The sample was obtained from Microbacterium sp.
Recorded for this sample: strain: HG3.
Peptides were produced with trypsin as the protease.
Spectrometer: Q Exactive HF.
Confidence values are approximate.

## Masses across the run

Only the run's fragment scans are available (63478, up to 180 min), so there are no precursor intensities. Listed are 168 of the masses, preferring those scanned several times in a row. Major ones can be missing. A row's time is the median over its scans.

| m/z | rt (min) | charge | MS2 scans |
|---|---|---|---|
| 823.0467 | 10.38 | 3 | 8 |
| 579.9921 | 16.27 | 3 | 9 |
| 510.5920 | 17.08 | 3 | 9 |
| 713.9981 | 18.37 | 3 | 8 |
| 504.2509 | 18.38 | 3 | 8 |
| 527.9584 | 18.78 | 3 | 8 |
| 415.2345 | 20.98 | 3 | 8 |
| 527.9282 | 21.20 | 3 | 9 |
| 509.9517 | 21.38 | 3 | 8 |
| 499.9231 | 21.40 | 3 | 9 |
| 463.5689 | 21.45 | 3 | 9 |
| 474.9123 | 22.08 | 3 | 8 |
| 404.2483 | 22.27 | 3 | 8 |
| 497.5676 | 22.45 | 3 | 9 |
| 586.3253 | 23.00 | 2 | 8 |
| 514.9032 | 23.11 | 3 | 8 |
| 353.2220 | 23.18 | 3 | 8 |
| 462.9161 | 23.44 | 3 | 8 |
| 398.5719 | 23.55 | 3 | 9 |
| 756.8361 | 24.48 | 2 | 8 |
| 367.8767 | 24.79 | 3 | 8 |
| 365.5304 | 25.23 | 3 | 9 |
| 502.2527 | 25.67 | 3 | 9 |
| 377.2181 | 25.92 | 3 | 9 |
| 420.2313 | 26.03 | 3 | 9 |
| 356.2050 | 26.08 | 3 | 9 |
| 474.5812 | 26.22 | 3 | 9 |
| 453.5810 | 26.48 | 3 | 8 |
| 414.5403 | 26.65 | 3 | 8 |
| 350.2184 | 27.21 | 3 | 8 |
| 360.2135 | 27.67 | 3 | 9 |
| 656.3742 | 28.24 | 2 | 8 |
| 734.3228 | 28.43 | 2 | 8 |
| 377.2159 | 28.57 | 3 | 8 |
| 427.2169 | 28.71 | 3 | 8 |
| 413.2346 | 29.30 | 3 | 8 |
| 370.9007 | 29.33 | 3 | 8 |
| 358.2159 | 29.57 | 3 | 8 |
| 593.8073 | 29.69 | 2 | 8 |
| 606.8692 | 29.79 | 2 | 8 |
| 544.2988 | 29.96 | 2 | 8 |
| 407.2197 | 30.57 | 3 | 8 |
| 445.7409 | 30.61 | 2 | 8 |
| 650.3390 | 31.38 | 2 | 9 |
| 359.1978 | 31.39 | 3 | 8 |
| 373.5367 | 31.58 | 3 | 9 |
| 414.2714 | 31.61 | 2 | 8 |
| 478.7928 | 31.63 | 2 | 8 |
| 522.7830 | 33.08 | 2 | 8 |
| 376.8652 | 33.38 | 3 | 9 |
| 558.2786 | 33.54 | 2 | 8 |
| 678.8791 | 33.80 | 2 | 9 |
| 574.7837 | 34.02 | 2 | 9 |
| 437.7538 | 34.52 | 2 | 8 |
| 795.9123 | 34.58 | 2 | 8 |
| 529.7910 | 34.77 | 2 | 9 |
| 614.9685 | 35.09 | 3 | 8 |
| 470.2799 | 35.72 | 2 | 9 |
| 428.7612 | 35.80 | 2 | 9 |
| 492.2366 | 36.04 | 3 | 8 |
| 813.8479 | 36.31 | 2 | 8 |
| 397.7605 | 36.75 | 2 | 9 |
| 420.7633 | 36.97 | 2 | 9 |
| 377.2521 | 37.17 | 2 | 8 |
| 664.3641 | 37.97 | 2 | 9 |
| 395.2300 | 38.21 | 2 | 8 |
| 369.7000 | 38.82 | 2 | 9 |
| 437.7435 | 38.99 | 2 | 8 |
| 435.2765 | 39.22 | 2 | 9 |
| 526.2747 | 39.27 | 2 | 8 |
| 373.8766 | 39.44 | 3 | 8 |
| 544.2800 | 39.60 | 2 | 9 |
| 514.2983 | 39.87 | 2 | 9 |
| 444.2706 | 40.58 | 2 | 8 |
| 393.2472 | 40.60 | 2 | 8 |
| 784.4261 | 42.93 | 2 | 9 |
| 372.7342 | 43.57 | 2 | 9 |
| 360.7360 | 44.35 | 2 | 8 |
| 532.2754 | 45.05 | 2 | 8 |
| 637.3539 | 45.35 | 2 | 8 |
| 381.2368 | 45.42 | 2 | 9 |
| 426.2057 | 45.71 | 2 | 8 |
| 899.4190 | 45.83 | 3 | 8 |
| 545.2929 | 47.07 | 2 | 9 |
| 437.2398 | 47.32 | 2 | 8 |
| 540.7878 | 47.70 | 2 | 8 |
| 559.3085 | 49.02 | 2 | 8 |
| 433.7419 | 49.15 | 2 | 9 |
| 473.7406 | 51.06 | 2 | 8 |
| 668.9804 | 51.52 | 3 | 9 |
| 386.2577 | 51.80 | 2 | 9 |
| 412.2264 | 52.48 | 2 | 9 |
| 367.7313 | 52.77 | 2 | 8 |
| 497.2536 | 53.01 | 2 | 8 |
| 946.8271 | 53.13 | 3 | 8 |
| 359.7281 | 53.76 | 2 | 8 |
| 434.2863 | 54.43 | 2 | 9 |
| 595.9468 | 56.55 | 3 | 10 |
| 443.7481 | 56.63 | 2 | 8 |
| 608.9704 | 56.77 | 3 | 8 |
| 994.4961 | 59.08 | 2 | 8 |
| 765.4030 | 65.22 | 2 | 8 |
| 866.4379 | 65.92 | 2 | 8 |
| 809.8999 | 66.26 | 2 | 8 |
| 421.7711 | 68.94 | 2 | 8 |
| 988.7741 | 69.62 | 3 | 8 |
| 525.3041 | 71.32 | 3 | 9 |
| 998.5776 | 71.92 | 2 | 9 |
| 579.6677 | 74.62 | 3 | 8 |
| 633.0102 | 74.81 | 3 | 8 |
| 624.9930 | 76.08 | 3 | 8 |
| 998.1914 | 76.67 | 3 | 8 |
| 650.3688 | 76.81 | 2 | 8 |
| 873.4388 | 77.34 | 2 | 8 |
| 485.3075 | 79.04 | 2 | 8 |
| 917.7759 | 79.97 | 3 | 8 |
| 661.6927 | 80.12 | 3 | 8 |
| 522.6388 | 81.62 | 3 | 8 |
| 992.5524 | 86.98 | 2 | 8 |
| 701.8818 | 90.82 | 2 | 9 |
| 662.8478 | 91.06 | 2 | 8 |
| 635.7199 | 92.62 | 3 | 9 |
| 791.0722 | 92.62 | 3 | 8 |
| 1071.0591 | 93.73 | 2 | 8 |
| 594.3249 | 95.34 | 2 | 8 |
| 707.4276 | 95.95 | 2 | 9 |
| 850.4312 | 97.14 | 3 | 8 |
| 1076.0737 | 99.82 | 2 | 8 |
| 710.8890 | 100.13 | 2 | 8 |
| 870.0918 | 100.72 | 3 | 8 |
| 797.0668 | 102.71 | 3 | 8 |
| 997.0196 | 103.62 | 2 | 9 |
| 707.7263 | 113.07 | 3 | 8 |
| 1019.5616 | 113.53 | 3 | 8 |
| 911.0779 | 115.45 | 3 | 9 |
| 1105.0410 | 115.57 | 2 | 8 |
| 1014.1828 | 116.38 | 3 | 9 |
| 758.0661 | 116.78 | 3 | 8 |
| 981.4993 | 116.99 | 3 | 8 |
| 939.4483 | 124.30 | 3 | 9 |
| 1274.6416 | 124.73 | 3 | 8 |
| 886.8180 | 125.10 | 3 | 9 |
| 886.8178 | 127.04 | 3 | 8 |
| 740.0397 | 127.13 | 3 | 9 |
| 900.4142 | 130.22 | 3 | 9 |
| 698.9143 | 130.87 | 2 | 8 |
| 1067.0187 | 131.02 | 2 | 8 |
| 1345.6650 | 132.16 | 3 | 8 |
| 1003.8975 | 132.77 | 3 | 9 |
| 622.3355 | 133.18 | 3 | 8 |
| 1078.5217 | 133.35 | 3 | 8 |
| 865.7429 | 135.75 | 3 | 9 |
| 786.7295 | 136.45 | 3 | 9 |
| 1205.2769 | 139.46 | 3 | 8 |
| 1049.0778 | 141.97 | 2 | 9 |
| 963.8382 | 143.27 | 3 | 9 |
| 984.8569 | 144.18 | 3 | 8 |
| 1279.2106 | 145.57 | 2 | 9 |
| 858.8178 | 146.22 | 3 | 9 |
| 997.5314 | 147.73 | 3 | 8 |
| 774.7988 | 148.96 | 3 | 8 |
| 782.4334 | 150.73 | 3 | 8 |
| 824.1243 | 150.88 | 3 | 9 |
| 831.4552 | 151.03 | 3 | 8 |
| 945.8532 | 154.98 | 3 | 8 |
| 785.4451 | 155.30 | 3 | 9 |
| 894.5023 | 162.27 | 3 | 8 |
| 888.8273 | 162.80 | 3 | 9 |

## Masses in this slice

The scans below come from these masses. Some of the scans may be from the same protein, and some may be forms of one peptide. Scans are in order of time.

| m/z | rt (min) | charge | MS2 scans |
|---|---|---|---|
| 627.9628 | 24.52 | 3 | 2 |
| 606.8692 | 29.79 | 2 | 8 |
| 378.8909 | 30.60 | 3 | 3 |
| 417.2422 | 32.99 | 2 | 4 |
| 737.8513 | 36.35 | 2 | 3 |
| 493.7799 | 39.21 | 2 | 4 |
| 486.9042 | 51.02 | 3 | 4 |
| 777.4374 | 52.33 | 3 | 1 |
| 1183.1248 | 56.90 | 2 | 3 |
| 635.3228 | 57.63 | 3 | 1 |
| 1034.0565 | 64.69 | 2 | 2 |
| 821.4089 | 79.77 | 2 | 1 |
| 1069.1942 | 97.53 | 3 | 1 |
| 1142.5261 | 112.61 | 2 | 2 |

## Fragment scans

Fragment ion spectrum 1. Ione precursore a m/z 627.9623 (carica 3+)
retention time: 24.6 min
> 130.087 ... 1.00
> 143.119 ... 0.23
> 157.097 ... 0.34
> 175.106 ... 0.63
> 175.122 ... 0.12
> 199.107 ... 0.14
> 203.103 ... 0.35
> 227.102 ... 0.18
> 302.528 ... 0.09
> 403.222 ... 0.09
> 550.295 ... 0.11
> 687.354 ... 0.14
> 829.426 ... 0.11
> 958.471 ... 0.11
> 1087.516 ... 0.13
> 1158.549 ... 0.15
Sequences that fit:
* TTPEGTHAEEAAHFVER	secure, 99%
Peaks accounted for: y1+ at 175.122, y3+ at 403.222, y4+ at 550.295, y5+ at 687.354, y7+ at 829.426, y8+ at 958.471, y9+ at 1087.516, y10+ at 1158.549, b2+ at 203.103, a2+ at 175.106, internal TP at 199.107, internal PE at 227.102

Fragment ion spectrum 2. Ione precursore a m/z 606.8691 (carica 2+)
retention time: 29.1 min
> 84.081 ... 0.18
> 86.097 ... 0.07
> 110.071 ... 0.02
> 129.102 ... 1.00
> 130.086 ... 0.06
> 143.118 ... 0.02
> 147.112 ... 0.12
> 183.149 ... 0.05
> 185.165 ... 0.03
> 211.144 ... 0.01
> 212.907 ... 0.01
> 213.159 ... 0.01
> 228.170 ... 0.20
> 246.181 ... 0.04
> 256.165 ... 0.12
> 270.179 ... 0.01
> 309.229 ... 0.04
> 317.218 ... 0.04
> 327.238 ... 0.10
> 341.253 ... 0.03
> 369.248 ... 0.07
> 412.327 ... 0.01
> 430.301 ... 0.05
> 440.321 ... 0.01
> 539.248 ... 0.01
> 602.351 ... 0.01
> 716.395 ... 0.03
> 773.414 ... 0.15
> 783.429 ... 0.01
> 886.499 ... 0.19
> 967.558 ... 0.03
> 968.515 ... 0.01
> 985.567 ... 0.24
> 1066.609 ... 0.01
Sequences that fit:
* VKVLGNGDIAVK	secure, 99%
Peaks accounted for: y1+ at 147.112, y2+ at 246.181, y3+ at 317.218, y4+ at 430.301, y6+ at 602.351, y7+ at 716.395, y8+ at 773.414, y9+ at 886.499, y10+ at 985.567, b2+ at 228.170, b3+ at 327.238, b4+ at 440.321, b8+ at 783.429, b10+ at 967.558, y1-H2O+ at 129.102, y1-NH3+ at 130.086, b2-NH3+ at 211.144, b3-H2O+ at 309.229, a4+ at 412.327, internal VL-CO at 185.165, internal VL at 213.159, internal VLG at 270.179, internal KVL at 341.253, imm. K-NH3 at 84.081, imm. L/I at 86.097

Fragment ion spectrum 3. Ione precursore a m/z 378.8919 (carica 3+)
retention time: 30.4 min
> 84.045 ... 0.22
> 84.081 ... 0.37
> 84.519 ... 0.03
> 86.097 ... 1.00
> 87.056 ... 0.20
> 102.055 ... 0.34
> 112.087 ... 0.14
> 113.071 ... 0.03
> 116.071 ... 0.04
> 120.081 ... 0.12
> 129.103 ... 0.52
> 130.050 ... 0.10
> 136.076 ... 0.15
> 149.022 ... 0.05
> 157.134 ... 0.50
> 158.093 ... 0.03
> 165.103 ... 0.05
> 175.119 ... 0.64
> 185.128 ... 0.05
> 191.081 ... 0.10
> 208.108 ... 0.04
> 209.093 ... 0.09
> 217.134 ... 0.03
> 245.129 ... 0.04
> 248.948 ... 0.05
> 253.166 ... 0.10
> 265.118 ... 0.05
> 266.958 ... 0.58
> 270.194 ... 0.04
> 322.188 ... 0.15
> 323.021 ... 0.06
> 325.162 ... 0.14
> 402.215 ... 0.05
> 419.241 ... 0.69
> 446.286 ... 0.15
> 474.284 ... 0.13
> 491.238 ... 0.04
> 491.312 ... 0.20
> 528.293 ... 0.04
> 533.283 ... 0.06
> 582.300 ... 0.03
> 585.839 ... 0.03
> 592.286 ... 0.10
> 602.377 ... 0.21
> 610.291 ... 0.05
Sequences that fit:
* LRGFKNPFR	probable, 90%
Peaks accounted for: y1+ at 175.119, y2+ at 322.188, y3+ at 419.241, y4+ at 533.283, b2+ at 270.194, b4+ at 474.284, b5+ at 602.377, y1-NH3+ at 158.093, y3-NH3+ at 402.215, b2-NH3+ at 253.166, a4+ at 446.286, internal PF-CO at 217.134, internal PF at 245.129, imm. K-NH3 at 84.081, imm. L/I at 86.097, imm. N at 87.056, imm. R-NH3 at 112.087, imm. F at 120.081

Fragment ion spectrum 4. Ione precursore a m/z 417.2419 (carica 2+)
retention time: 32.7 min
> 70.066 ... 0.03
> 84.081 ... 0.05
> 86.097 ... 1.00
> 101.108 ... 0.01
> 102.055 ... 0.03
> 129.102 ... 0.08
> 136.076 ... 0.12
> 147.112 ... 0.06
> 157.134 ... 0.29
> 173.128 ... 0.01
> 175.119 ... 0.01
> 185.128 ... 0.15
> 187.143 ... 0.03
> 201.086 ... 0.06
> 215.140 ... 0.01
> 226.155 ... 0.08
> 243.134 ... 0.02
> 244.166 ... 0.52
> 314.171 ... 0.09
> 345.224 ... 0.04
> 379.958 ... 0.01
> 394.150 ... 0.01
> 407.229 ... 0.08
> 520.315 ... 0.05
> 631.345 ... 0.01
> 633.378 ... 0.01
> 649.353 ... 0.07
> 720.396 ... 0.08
Sequences that fit:
* LAELYPK	secure, 99%
Peaks accounted for: y1+ at 147.112, y2+ at 244.166, y3+ at 407.229, y4+ at 520.315, y5+ at 649.353, y6+ at 720.396, b2+ at 185.128, b3+ at 314.171, y1-H2O+ at 129.102, y2-H2O+ at 226.155, y5-H2O+ at 631.345, a2+ at 157.134, internal AE at 201.086, internal EL-CO at 215.140, internal EL at 243.134, imm. P at 70.066, imm. K-NH3 at 84.081, imm. L/I at 86.097, imm. K at 101.108, imm. E at 102.055, imm. Y at 136.076

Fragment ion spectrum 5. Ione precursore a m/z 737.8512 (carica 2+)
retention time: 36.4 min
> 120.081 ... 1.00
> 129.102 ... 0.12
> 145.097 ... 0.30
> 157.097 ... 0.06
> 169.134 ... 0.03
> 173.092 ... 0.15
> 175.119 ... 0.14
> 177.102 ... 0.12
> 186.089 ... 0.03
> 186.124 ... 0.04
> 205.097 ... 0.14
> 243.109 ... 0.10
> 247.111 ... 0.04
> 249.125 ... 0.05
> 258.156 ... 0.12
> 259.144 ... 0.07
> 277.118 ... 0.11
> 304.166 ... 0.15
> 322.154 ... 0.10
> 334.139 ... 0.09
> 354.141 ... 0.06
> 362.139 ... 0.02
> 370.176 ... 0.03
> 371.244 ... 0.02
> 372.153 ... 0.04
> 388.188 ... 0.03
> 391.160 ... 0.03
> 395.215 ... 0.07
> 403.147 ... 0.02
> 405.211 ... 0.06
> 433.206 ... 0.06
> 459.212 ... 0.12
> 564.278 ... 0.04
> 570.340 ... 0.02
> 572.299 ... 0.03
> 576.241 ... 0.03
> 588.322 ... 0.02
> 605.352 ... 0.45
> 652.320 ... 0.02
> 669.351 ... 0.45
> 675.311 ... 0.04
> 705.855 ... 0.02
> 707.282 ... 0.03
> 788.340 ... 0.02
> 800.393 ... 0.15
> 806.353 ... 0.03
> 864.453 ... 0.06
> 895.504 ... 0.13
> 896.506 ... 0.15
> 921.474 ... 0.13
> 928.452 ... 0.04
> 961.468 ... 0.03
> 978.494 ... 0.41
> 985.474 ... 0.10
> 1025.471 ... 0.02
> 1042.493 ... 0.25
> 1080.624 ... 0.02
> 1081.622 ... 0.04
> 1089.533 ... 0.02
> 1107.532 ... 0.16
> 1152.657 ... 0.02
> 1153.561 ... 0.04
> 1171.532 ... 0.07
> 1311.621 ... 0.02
Sequences that fit:
* VGFEGGQMPLHM[+15.9949]R	secure, 99%
Peaks accounted for: y1+ at 175.119, y2+ at 322.154, y3+ at 459.212, y4+ at 572.299, y5+ at 669.351, y6+ at 800.393, y7+ at 928.452, y8+ at 985.474, y9+ at 1042.493, y10+ at 1171.532, b2+ at 157.097, b3+ at 304.166, b4+ at 433.206, b7+ at 675.311, b8+ at 806.353, b11+ at 1153.561, y2-CH4SO+ at 258.156, y3-CH4SO+ at 395.215, y5-CH4SO+ at 605.352, y5-NH3+ at 652.320, y7-CH4SO+ at 864.453, y8-CH4SO+ at 921.474, y9-CH4SO+ at 978.494, y9-NH3+ at 1025.471, y10-CH4SO+ at 1107.532, y12-CH4SO+ at 1311.621, b8-H2O+ at 788.340, a2+ at 129.102, a4+ at 405.211, p-CH4SO++ at 705.855, internal GF-CO at 177.102, internal GQ at 186.089, internal GF at 205.097, internal GGQ at 243.109, internal FE-CO at 249.125, internal FE at 277.118, internal GFE at 334.139, internal EGGQ at 372.153, internal GFEG at 391.160, imm. F at 120.081

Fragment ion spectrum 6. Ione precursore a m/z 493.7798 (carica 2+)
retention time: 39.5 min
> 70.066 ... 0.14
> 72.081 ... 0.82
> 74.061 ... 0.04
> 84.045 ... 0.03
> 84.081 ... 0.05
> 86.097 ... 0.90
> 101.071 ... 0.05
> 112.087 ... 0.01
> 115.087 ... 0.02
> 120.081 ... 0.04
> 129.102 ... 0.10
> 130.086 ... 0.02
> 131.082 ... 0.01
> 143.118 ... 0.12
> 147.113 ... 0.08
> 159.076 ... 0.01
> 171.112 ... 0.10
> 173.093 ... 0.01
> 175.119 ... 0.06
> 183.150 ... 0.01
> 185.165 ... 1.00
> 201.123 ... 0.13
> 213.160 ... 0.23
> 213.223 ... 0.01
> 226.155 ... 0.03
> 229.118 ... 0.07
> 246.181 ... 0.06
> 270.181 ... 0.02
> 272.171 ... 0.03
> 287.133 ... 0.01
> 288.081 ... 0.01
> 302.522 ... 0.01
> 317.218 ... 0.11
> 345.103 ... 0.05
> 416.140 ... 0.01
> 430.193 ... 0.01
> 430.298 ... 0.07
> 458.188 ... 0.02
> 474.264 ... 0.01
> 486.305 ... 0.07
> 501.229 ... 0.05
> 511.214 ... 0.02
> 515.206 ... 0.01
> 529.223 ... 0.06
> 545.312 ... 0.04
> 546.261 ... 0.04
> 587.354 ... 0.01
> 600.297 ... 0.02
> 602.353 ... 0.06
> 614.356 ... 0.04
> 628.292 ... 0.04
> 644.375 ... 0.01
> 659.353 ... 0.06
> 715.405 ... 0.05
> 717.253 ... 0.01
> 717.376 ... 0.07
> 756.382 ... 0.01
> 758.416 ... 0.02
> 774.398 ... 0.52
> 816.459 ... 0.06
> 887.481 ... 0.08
Relative to scan 2, the neutral mass is about 226.18 Da lighter. Shared peaks include that scan's y1+, y2+, y3+, y4+ and y6+.
Sequences that fit:
* VLGN[+0.9840]GDIAVK	secure, 99%
Peaks accounted for: y1+ at 147.113, y2+ at 246.181, y3+ at 317.218, y4+ at 430.298, y6+ at 602.353, y7+ at 717.376, y8+ at 774.398, y9+ at 887.481, b2+ at 213.160, b3+ at 270.181, y1-H2O+ at 129.102, y1-NH3+ at 130.086, y8-H2O+ at 756.382, a2+ at 185.165, internal LG-CO at 143.118, internal LG at 171.112, internal DI-CO at 201.123, internal DI at 229.118, internal N[+0.9840]GD at 288.081, internal GN[+0.9840]GD at 345.103, imm. V at 72.081, imm. K-NH3 at 84.081, imm. L/I at 86.097

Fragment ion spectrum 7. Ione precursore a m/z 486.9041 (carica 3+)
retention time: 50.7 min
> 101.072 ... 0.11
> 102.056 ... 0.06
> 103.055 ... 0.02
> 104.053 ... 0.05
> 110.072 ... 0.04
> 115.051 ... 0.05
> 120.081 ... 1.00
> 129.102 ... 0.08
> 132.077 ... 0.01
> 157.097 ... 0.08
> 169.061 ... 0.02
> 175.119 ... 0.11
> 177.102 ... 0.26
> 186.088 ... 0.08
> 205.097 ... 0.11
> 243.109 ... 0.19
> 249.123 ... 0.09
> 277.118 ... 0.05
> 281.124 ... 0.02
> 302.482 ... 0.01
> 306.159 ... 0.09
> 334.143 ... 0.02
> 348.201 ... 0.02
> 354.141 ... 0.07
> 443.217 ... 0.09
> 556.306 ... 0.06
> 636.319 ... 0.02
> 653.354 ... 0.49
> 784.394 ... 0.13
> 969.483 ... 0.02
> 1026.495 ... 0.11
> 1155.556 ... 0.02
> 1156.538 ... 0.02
Against scan 5, the neutral mass is about 16.00 Da lighter. Shared peaks include scan 5's b2+ and y1+. Shifted by that mass: that scan's y2+ to 306.159, y3+ to 443.217, y4+ to 556.306, y5+ to 653.354, y6+ to 784.394.
Sequences that fit:
* VGFEGGQMPLHMR	secure, 99%
Peaks accounted for: y1+ at 175.119, y2+ at 306.159, y3+ at 443.217, y4+ at 556.306, y5+ at 653.354, y6+ at 784.394, y8+ at 969.483, y9+ at 1026.495, b2+ at 157.097, a2+ at 129.102, internal GG at 115.051, internal GF-CO at 177.102, internal GQ at 186.088, internal GF at 205.097, internal GGQ at 243.109, internal FE-CO at 249.123, internal FE at 277.118, internal PLH at 348.201, imm. Q at 101.072, imm. E at 102.056, imm. M at 104.053, imm. H at 110.072, imm. F at 120.081

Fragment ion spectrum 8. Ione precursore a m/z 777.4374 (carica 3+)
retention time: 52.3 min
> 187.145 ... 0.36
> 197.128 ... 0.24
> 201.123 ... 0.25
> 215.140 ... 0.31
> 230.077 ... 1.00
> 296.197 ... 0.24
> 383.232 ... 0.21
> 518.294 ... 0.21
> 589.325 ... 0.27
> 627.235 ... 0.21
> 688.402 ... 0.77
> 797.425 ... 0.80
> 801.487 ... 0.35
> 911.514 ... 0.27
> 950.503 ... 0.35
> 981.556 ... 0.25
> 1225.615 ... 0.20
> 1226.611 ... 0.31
Sequences that fit:
* LTVSVDKVSGSAEQKIVAAGGSVK	uncertain, 60%
Peaks accounted for: y6+ at 518.294, y7+ at 589.325, y8+ at 688.402, y9+ at 801.487, b2+ at 215.140, b2-H2O+ at 197.128, b3-H2O+ at 296.197, b4-H2O+ at 383.232, b9-H2O+ at 911.514, a2+ at 187.145, internal TV at 201.123

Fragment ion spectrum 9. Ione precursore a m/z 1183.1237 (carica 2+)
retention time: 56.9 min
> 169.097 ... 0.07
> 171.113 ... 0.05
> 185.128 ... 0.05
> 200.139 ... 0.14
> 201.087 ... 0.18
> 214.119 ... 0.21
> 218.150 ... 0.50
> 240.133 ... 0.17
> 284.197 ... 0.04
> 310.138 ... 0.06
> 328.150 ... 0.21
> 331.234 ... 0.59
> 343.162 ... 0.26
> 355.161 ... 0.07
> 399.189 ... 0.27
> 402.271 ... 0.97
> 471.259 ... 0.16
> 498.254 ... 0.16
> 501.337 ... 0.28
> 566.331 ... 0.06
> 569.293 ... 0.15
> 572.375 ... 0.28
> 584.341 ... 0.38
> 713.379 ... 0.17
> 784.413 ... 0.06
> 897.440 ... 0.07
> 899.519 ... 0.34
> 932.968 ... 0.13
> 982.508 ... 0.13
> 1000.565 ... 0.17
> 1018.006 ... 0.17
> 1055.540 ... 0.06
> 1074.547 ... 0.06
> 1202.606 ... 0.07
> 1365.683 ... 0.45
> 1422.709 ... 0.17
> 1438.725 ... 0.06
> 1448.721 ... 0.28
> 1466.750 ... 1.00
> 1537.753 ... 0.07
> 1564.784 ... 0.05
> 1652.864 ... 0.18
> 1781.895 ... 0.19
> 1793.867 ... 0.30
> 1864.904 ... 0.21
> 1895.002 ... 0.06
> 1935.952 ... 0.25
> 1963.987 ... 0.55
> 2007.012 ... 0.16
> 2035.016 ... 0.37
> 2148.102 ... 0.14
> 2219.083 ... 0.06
Sequences that fit:
* AAAEKIEADRFYTPTEAVALAK	secure, 99%
Peaks accounted for: y2+ at 218.150, y3+ at 331.234, y4+ at 402.271, y5+ at 501.337, y6+ at 572.375, y9+ at 899.519, y10+ at 1000.565, y15+ at 1652.864, y16+ at 1781.895, y17+ at 1895.002, b3+ at 214.119, b4+ at 343.162, b5+ at 471.259, b6+ at 584.341, b7+ at 713.379, b8+ at 784.413, b10+ at 1055.540, b11+ at 1202.606, b12+ at 1365.683, b13+ at 1466.750, b16+ at 1793.867, b16++ at 897.440, b17+ at 1864.904, b17++ at 932.968, b18+ at 1963.987, b18++ at 982.508, b19+ at 2035.016, b19++ at 1018.006, b20+ at 2148.102, b20++ at 1074.547, y2-H2O+ at 200.139, y14-NH3+ at 1564.784, b6-H2O+ at 566.331, b13-H2O+ at 1448.721, a13+ at 1438.725, a19+ at 2007.012, internal AV at 171.113, internal AL at 185.128, internal AE at 201.087, internal VAL at 284.197, internal PTE-H2O at 310.138, internal PTE at 328.150, internal PTEA at 399.189, internal PTEAV at 498.254, internal PTEAVA at 569.293

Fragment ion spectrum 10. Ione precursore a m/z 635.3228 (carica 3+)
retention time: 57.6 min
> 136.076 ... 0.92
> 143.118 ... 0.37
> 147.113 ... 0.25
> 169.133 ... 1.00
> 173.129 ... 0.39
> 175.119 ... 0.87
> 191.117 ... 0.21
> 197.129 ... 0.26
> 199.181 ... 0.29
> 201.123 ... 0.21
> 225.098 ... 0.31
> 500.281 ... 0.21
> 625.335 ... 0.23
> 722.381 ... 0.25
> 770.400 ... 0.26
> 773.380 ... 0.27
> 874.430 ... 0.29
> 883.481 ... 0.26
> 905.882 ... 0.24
Sequences that fit:
* SHIRFELFTTGDEPVR	probable, 90%
Peaks accounted for: y1+ at 175.119, y4+ at 500.281, y7+ at 773.380, y8+ at 874.430, b2+ at 225.098, b6+ at 770.400, b7+ at 883.481

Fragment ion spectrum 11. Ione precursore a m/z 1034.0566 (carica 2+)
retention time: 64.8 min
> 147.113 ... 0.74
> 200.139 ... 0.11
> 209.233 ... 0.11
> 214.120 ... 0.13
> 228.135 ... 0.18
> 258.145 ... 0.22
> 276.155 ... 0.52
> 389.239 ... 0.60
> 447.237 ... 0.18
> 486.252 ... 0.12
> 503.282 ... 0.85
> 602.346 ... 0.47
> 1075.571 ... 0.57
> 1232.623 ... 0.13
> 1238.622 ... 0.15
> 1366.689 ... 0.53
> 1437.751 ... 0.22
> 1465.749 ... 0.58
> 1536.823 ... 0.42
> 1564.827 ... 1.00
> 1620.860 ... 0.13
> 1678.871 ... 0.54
Sequences that fit:
* GFKNPFRVEYQVVNLEK	secure, 99%
Peaks accounted for: y1+ at 147.113, y2+ at 276.155, y3+ at 389.239, y4+ at 503.282, y5+ at 602.346, y13+ at 1620.860, b4+ at 447.237, b9+ at 1075.571, b10+ at 1238.622, b11+ at 1366.689, b12+ at 1465.749, b13+ at 1564.827, b14+ at 1678.871, y2-H2O+ at 258.145, y4-NH3+ at 486.252, a13+ at 1536.823, internal QV-CO at 200.139, internal VN at 214.120, internal QV at 228.135

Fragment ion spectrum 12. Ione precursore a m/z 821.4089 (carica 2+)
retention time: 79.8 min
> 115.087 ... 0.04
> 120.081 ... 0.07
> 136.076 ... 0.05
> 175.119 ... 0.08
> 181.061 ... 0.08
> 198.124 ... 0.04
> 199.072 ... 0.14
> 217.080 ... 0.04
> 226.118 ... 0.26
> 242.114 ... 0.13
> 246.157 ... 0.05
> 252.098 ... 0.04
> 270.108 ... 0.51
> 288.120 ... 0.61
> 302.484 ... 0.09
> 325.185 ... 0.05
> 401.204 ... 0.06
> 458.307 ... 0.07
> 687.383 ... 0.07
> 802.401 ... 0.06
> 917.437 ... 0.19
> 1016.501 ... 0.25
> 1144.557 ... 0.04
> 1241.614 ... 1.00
Sequences that fit:
* [+42.0106]-SSALPQVDDNDLVAR	secure, 99%
Peaks accounted for: y1+ at 175.119, y2+ at 246.157, y4+ at 458.307, y6+ at 687.383, y7+ at 802.401, y8+ at 917.437, y9+ at 1016.501, y10+ at 1144.557, y11+ at 1241.614, b2+ at 217.080, b3+ at 288.120, b4+ at 401.204, b2-H2O+ at 199.072, b3-H2O+ at 270.108, internal PQ-CO at 198.124, internal PQ at 226.118, internal PQV at 325.185

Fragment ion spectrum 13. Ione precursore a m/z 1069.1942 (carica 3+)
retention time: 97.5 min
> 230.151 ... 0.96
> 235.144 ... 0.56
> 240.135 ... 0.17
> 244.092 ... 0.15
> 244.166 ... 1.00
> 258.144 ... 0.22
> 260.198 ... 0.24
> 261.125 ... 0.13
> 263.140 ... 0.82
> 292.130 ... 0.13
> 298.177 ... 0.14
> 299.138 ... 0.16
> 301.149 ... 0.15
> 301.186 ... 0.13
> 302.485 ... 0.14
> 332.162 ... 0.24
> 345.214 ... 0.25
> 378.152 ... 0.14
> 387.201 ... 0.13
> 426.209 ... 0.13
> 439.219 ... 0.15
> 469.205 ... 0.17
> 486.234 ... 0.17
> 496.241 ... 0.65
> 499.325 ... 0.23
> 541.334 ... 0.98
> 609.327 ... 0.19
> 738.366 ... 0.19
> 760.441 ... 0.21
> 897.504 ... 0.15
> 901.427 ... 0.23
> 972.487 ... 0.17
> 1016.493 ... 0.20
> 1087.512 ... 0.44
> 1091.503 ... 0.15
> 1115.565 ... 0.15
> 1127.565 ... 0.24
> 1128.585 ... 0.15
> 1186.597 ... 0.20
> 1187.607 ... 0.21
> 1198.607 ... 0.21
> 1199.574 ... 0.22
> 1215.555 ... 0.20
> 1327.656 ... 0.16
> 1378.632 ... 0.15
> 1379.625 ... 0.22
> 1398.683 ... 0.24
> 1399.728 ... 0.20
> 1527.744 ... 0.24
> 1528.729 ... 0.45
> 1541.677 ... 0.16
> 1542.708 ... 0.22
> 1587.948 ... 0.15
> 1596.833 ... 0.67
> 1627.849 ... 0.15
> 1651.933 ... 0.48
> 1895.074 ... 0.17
Sequences that fit:
* VVTKADGSEDVAIM[+15.9949]M[+15.9949]VEAEATEHSWNLIK	probable, 90%
Peaks accounted for: y2+ at 260.198, y4++ at 244.166, y6+ at 760.441, y7+ at 897.504, y9+ at 1127.565, y10+ at 1198.607, y11+ at 1327.656, y12+ at 1398.683, y13+ at 1527.744, b5+ at 499.325, y21-H2O++ at 1215.555, internal ADG at 244.092, internal TKA at 301.186, internal AIM[+15.9949] at 332.162
Probably mixed in: KGDNAPM[+15.9949]AVIELVLEPVTPK (2+, m/z 1069.09): b3+ at 301.149, y3+ at 345.214, b5+ at 486.234, y5+ at 541.334, b15+ at 1596.833, y15+ at 1651.933

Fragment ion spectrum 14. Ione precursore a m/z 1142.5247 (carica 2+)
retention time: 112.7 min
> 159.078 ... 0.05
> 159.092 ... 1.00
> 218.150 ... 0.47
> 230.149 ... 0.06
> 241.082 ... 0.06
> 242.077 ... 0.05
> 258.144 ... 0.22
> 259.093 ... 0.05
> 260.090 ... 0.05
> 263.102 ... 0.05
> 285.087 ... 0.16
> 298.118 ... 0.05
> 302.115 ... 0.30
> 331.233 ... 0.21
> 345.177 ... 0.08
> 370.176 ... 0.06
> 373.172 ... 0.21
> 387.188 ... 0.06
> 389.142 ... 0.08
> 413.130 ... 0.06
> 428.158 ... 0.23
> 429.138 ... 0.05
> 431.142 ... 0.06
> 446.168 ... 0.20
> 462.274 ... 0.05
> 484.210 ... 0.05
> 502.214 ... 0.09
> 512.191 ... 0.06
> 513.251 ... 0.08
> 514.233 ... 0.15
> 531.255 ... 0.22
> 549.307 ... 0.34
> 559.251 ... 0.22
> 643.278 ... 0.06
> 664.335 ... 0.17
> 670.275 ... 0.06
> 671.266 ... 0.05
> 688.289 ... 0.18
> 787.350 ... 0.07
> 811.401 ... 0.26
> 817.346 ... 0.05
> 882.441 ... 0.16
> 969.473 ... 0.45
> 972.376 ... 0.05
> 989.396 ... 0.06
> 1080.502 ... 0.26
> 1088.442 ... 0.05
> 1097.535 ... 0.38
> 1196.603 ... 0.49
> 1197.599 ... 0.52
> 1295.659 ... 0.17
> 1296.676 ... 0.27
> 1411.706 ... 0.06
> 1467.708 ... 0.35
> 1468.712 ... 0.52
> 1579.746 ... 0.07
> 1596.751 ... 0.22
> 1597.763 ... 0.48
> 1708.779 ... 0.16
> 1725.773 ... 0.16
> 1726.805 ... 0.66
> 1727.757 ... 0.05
Sequences that fit:
* WDSGIEEGDVVQSAFDSMIAK	secure, 99%
Peaks accounted for: y2+ at 218.150, y3+ at 331.233, y4+ at 462.274, y5+ at 549.307, y6+ at 664.335, y7+ at 811.401, y8+ at 882.441, y9+ at 969.473, y10+ at 1097.535, y11+ at 1196.603, y12+ at 1295.659, y14+ at 1467.708, y15+ at 1596.751, y16+ at 1725.773, b2+ at 302.115, b3+ at 389.142, b4+ at 446.168, b5+ at 559.251, b6+ at 688.289, b7+ at 817.346, b9+ at 989.396, b10+ at 1088.442, y10-NH3+ at 1080.502, y15-NH3+ at 1579.746, y16-NH3+ at 1708.779, b4-H2O+ at 428.158, b6-H2O+ at 670.275, a5+ at 531.255, internal SA at 159.078, internal EE-H2O at 241.082, internal DSG-H2O at 242.077, internal SGI at 258.144, internal EE at 259.093, internal DSG at 260.090, internal FD at 263.102, internal DSGI at 373.172, internal SGIE at 387.188, internal EEGD at 431.142, imm. W at 159.092, y11+ 13C at 1197.599, y14+ 13C at 1468.712

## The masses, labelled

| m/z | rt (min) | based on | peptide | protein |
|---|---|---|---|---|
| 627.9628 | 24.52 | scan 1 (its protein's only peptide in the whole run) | TTPEGTHAEEAAHFVER | beta-N-acetylhexosaminidase (A0AAJ5VD38) (rests on one peptide) |
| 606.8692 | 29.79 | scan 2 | VKVLGNGDIAVK | rplO |
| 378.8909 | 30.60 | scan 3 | LRGFKNPFR | rplO |
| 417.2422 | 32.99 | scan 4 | LAELYPK | rplO |
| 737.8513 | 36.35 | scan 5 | VGFEGGQMPLHM[+15.9949]R | rplO |
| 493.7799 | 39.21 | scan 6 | VLGN[+0.9840]GDIAVK | rplO |
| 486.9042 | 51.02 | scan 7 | VGFEGGQMPLHMR | rplO |
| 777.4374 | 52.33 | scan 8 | LTVSVDKVSGSAEQKIVAAGGSVK (uncertain) | rplO, if the peptide is right |
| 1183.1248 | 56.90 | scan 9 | AAAEKIEADRFYTPTEAVALAK | rplA |
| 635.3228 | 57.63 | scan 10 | SHIRFELFTTGDEPVR | - |
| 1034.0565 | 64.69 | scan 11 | GFKNPFRVEYQVVNLEK | rplO |
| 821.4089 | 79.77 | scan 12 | [+42.0106]-SSALPQVDDNDLVAR | - |
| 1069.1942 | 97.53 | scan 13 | VVTKADGSEDVAIM[+15.9949]M[+15.9949]VEAEATEHSWNLIK | - |
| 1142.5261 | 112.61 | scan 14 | WDSGIEEGDVVQSAFDSMIAK | - |

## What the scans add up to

- Scans 2, 3, 4, 5, 6, 7 and 11: 6 peptides of 50S ribosomal protein L15 (rplO, A0ACD4B4E9, Microbacterium maritypicum). These scans cover residues 114-126, 130-155 and 176-187 of its 211 residues. Scan 8 may belong here too.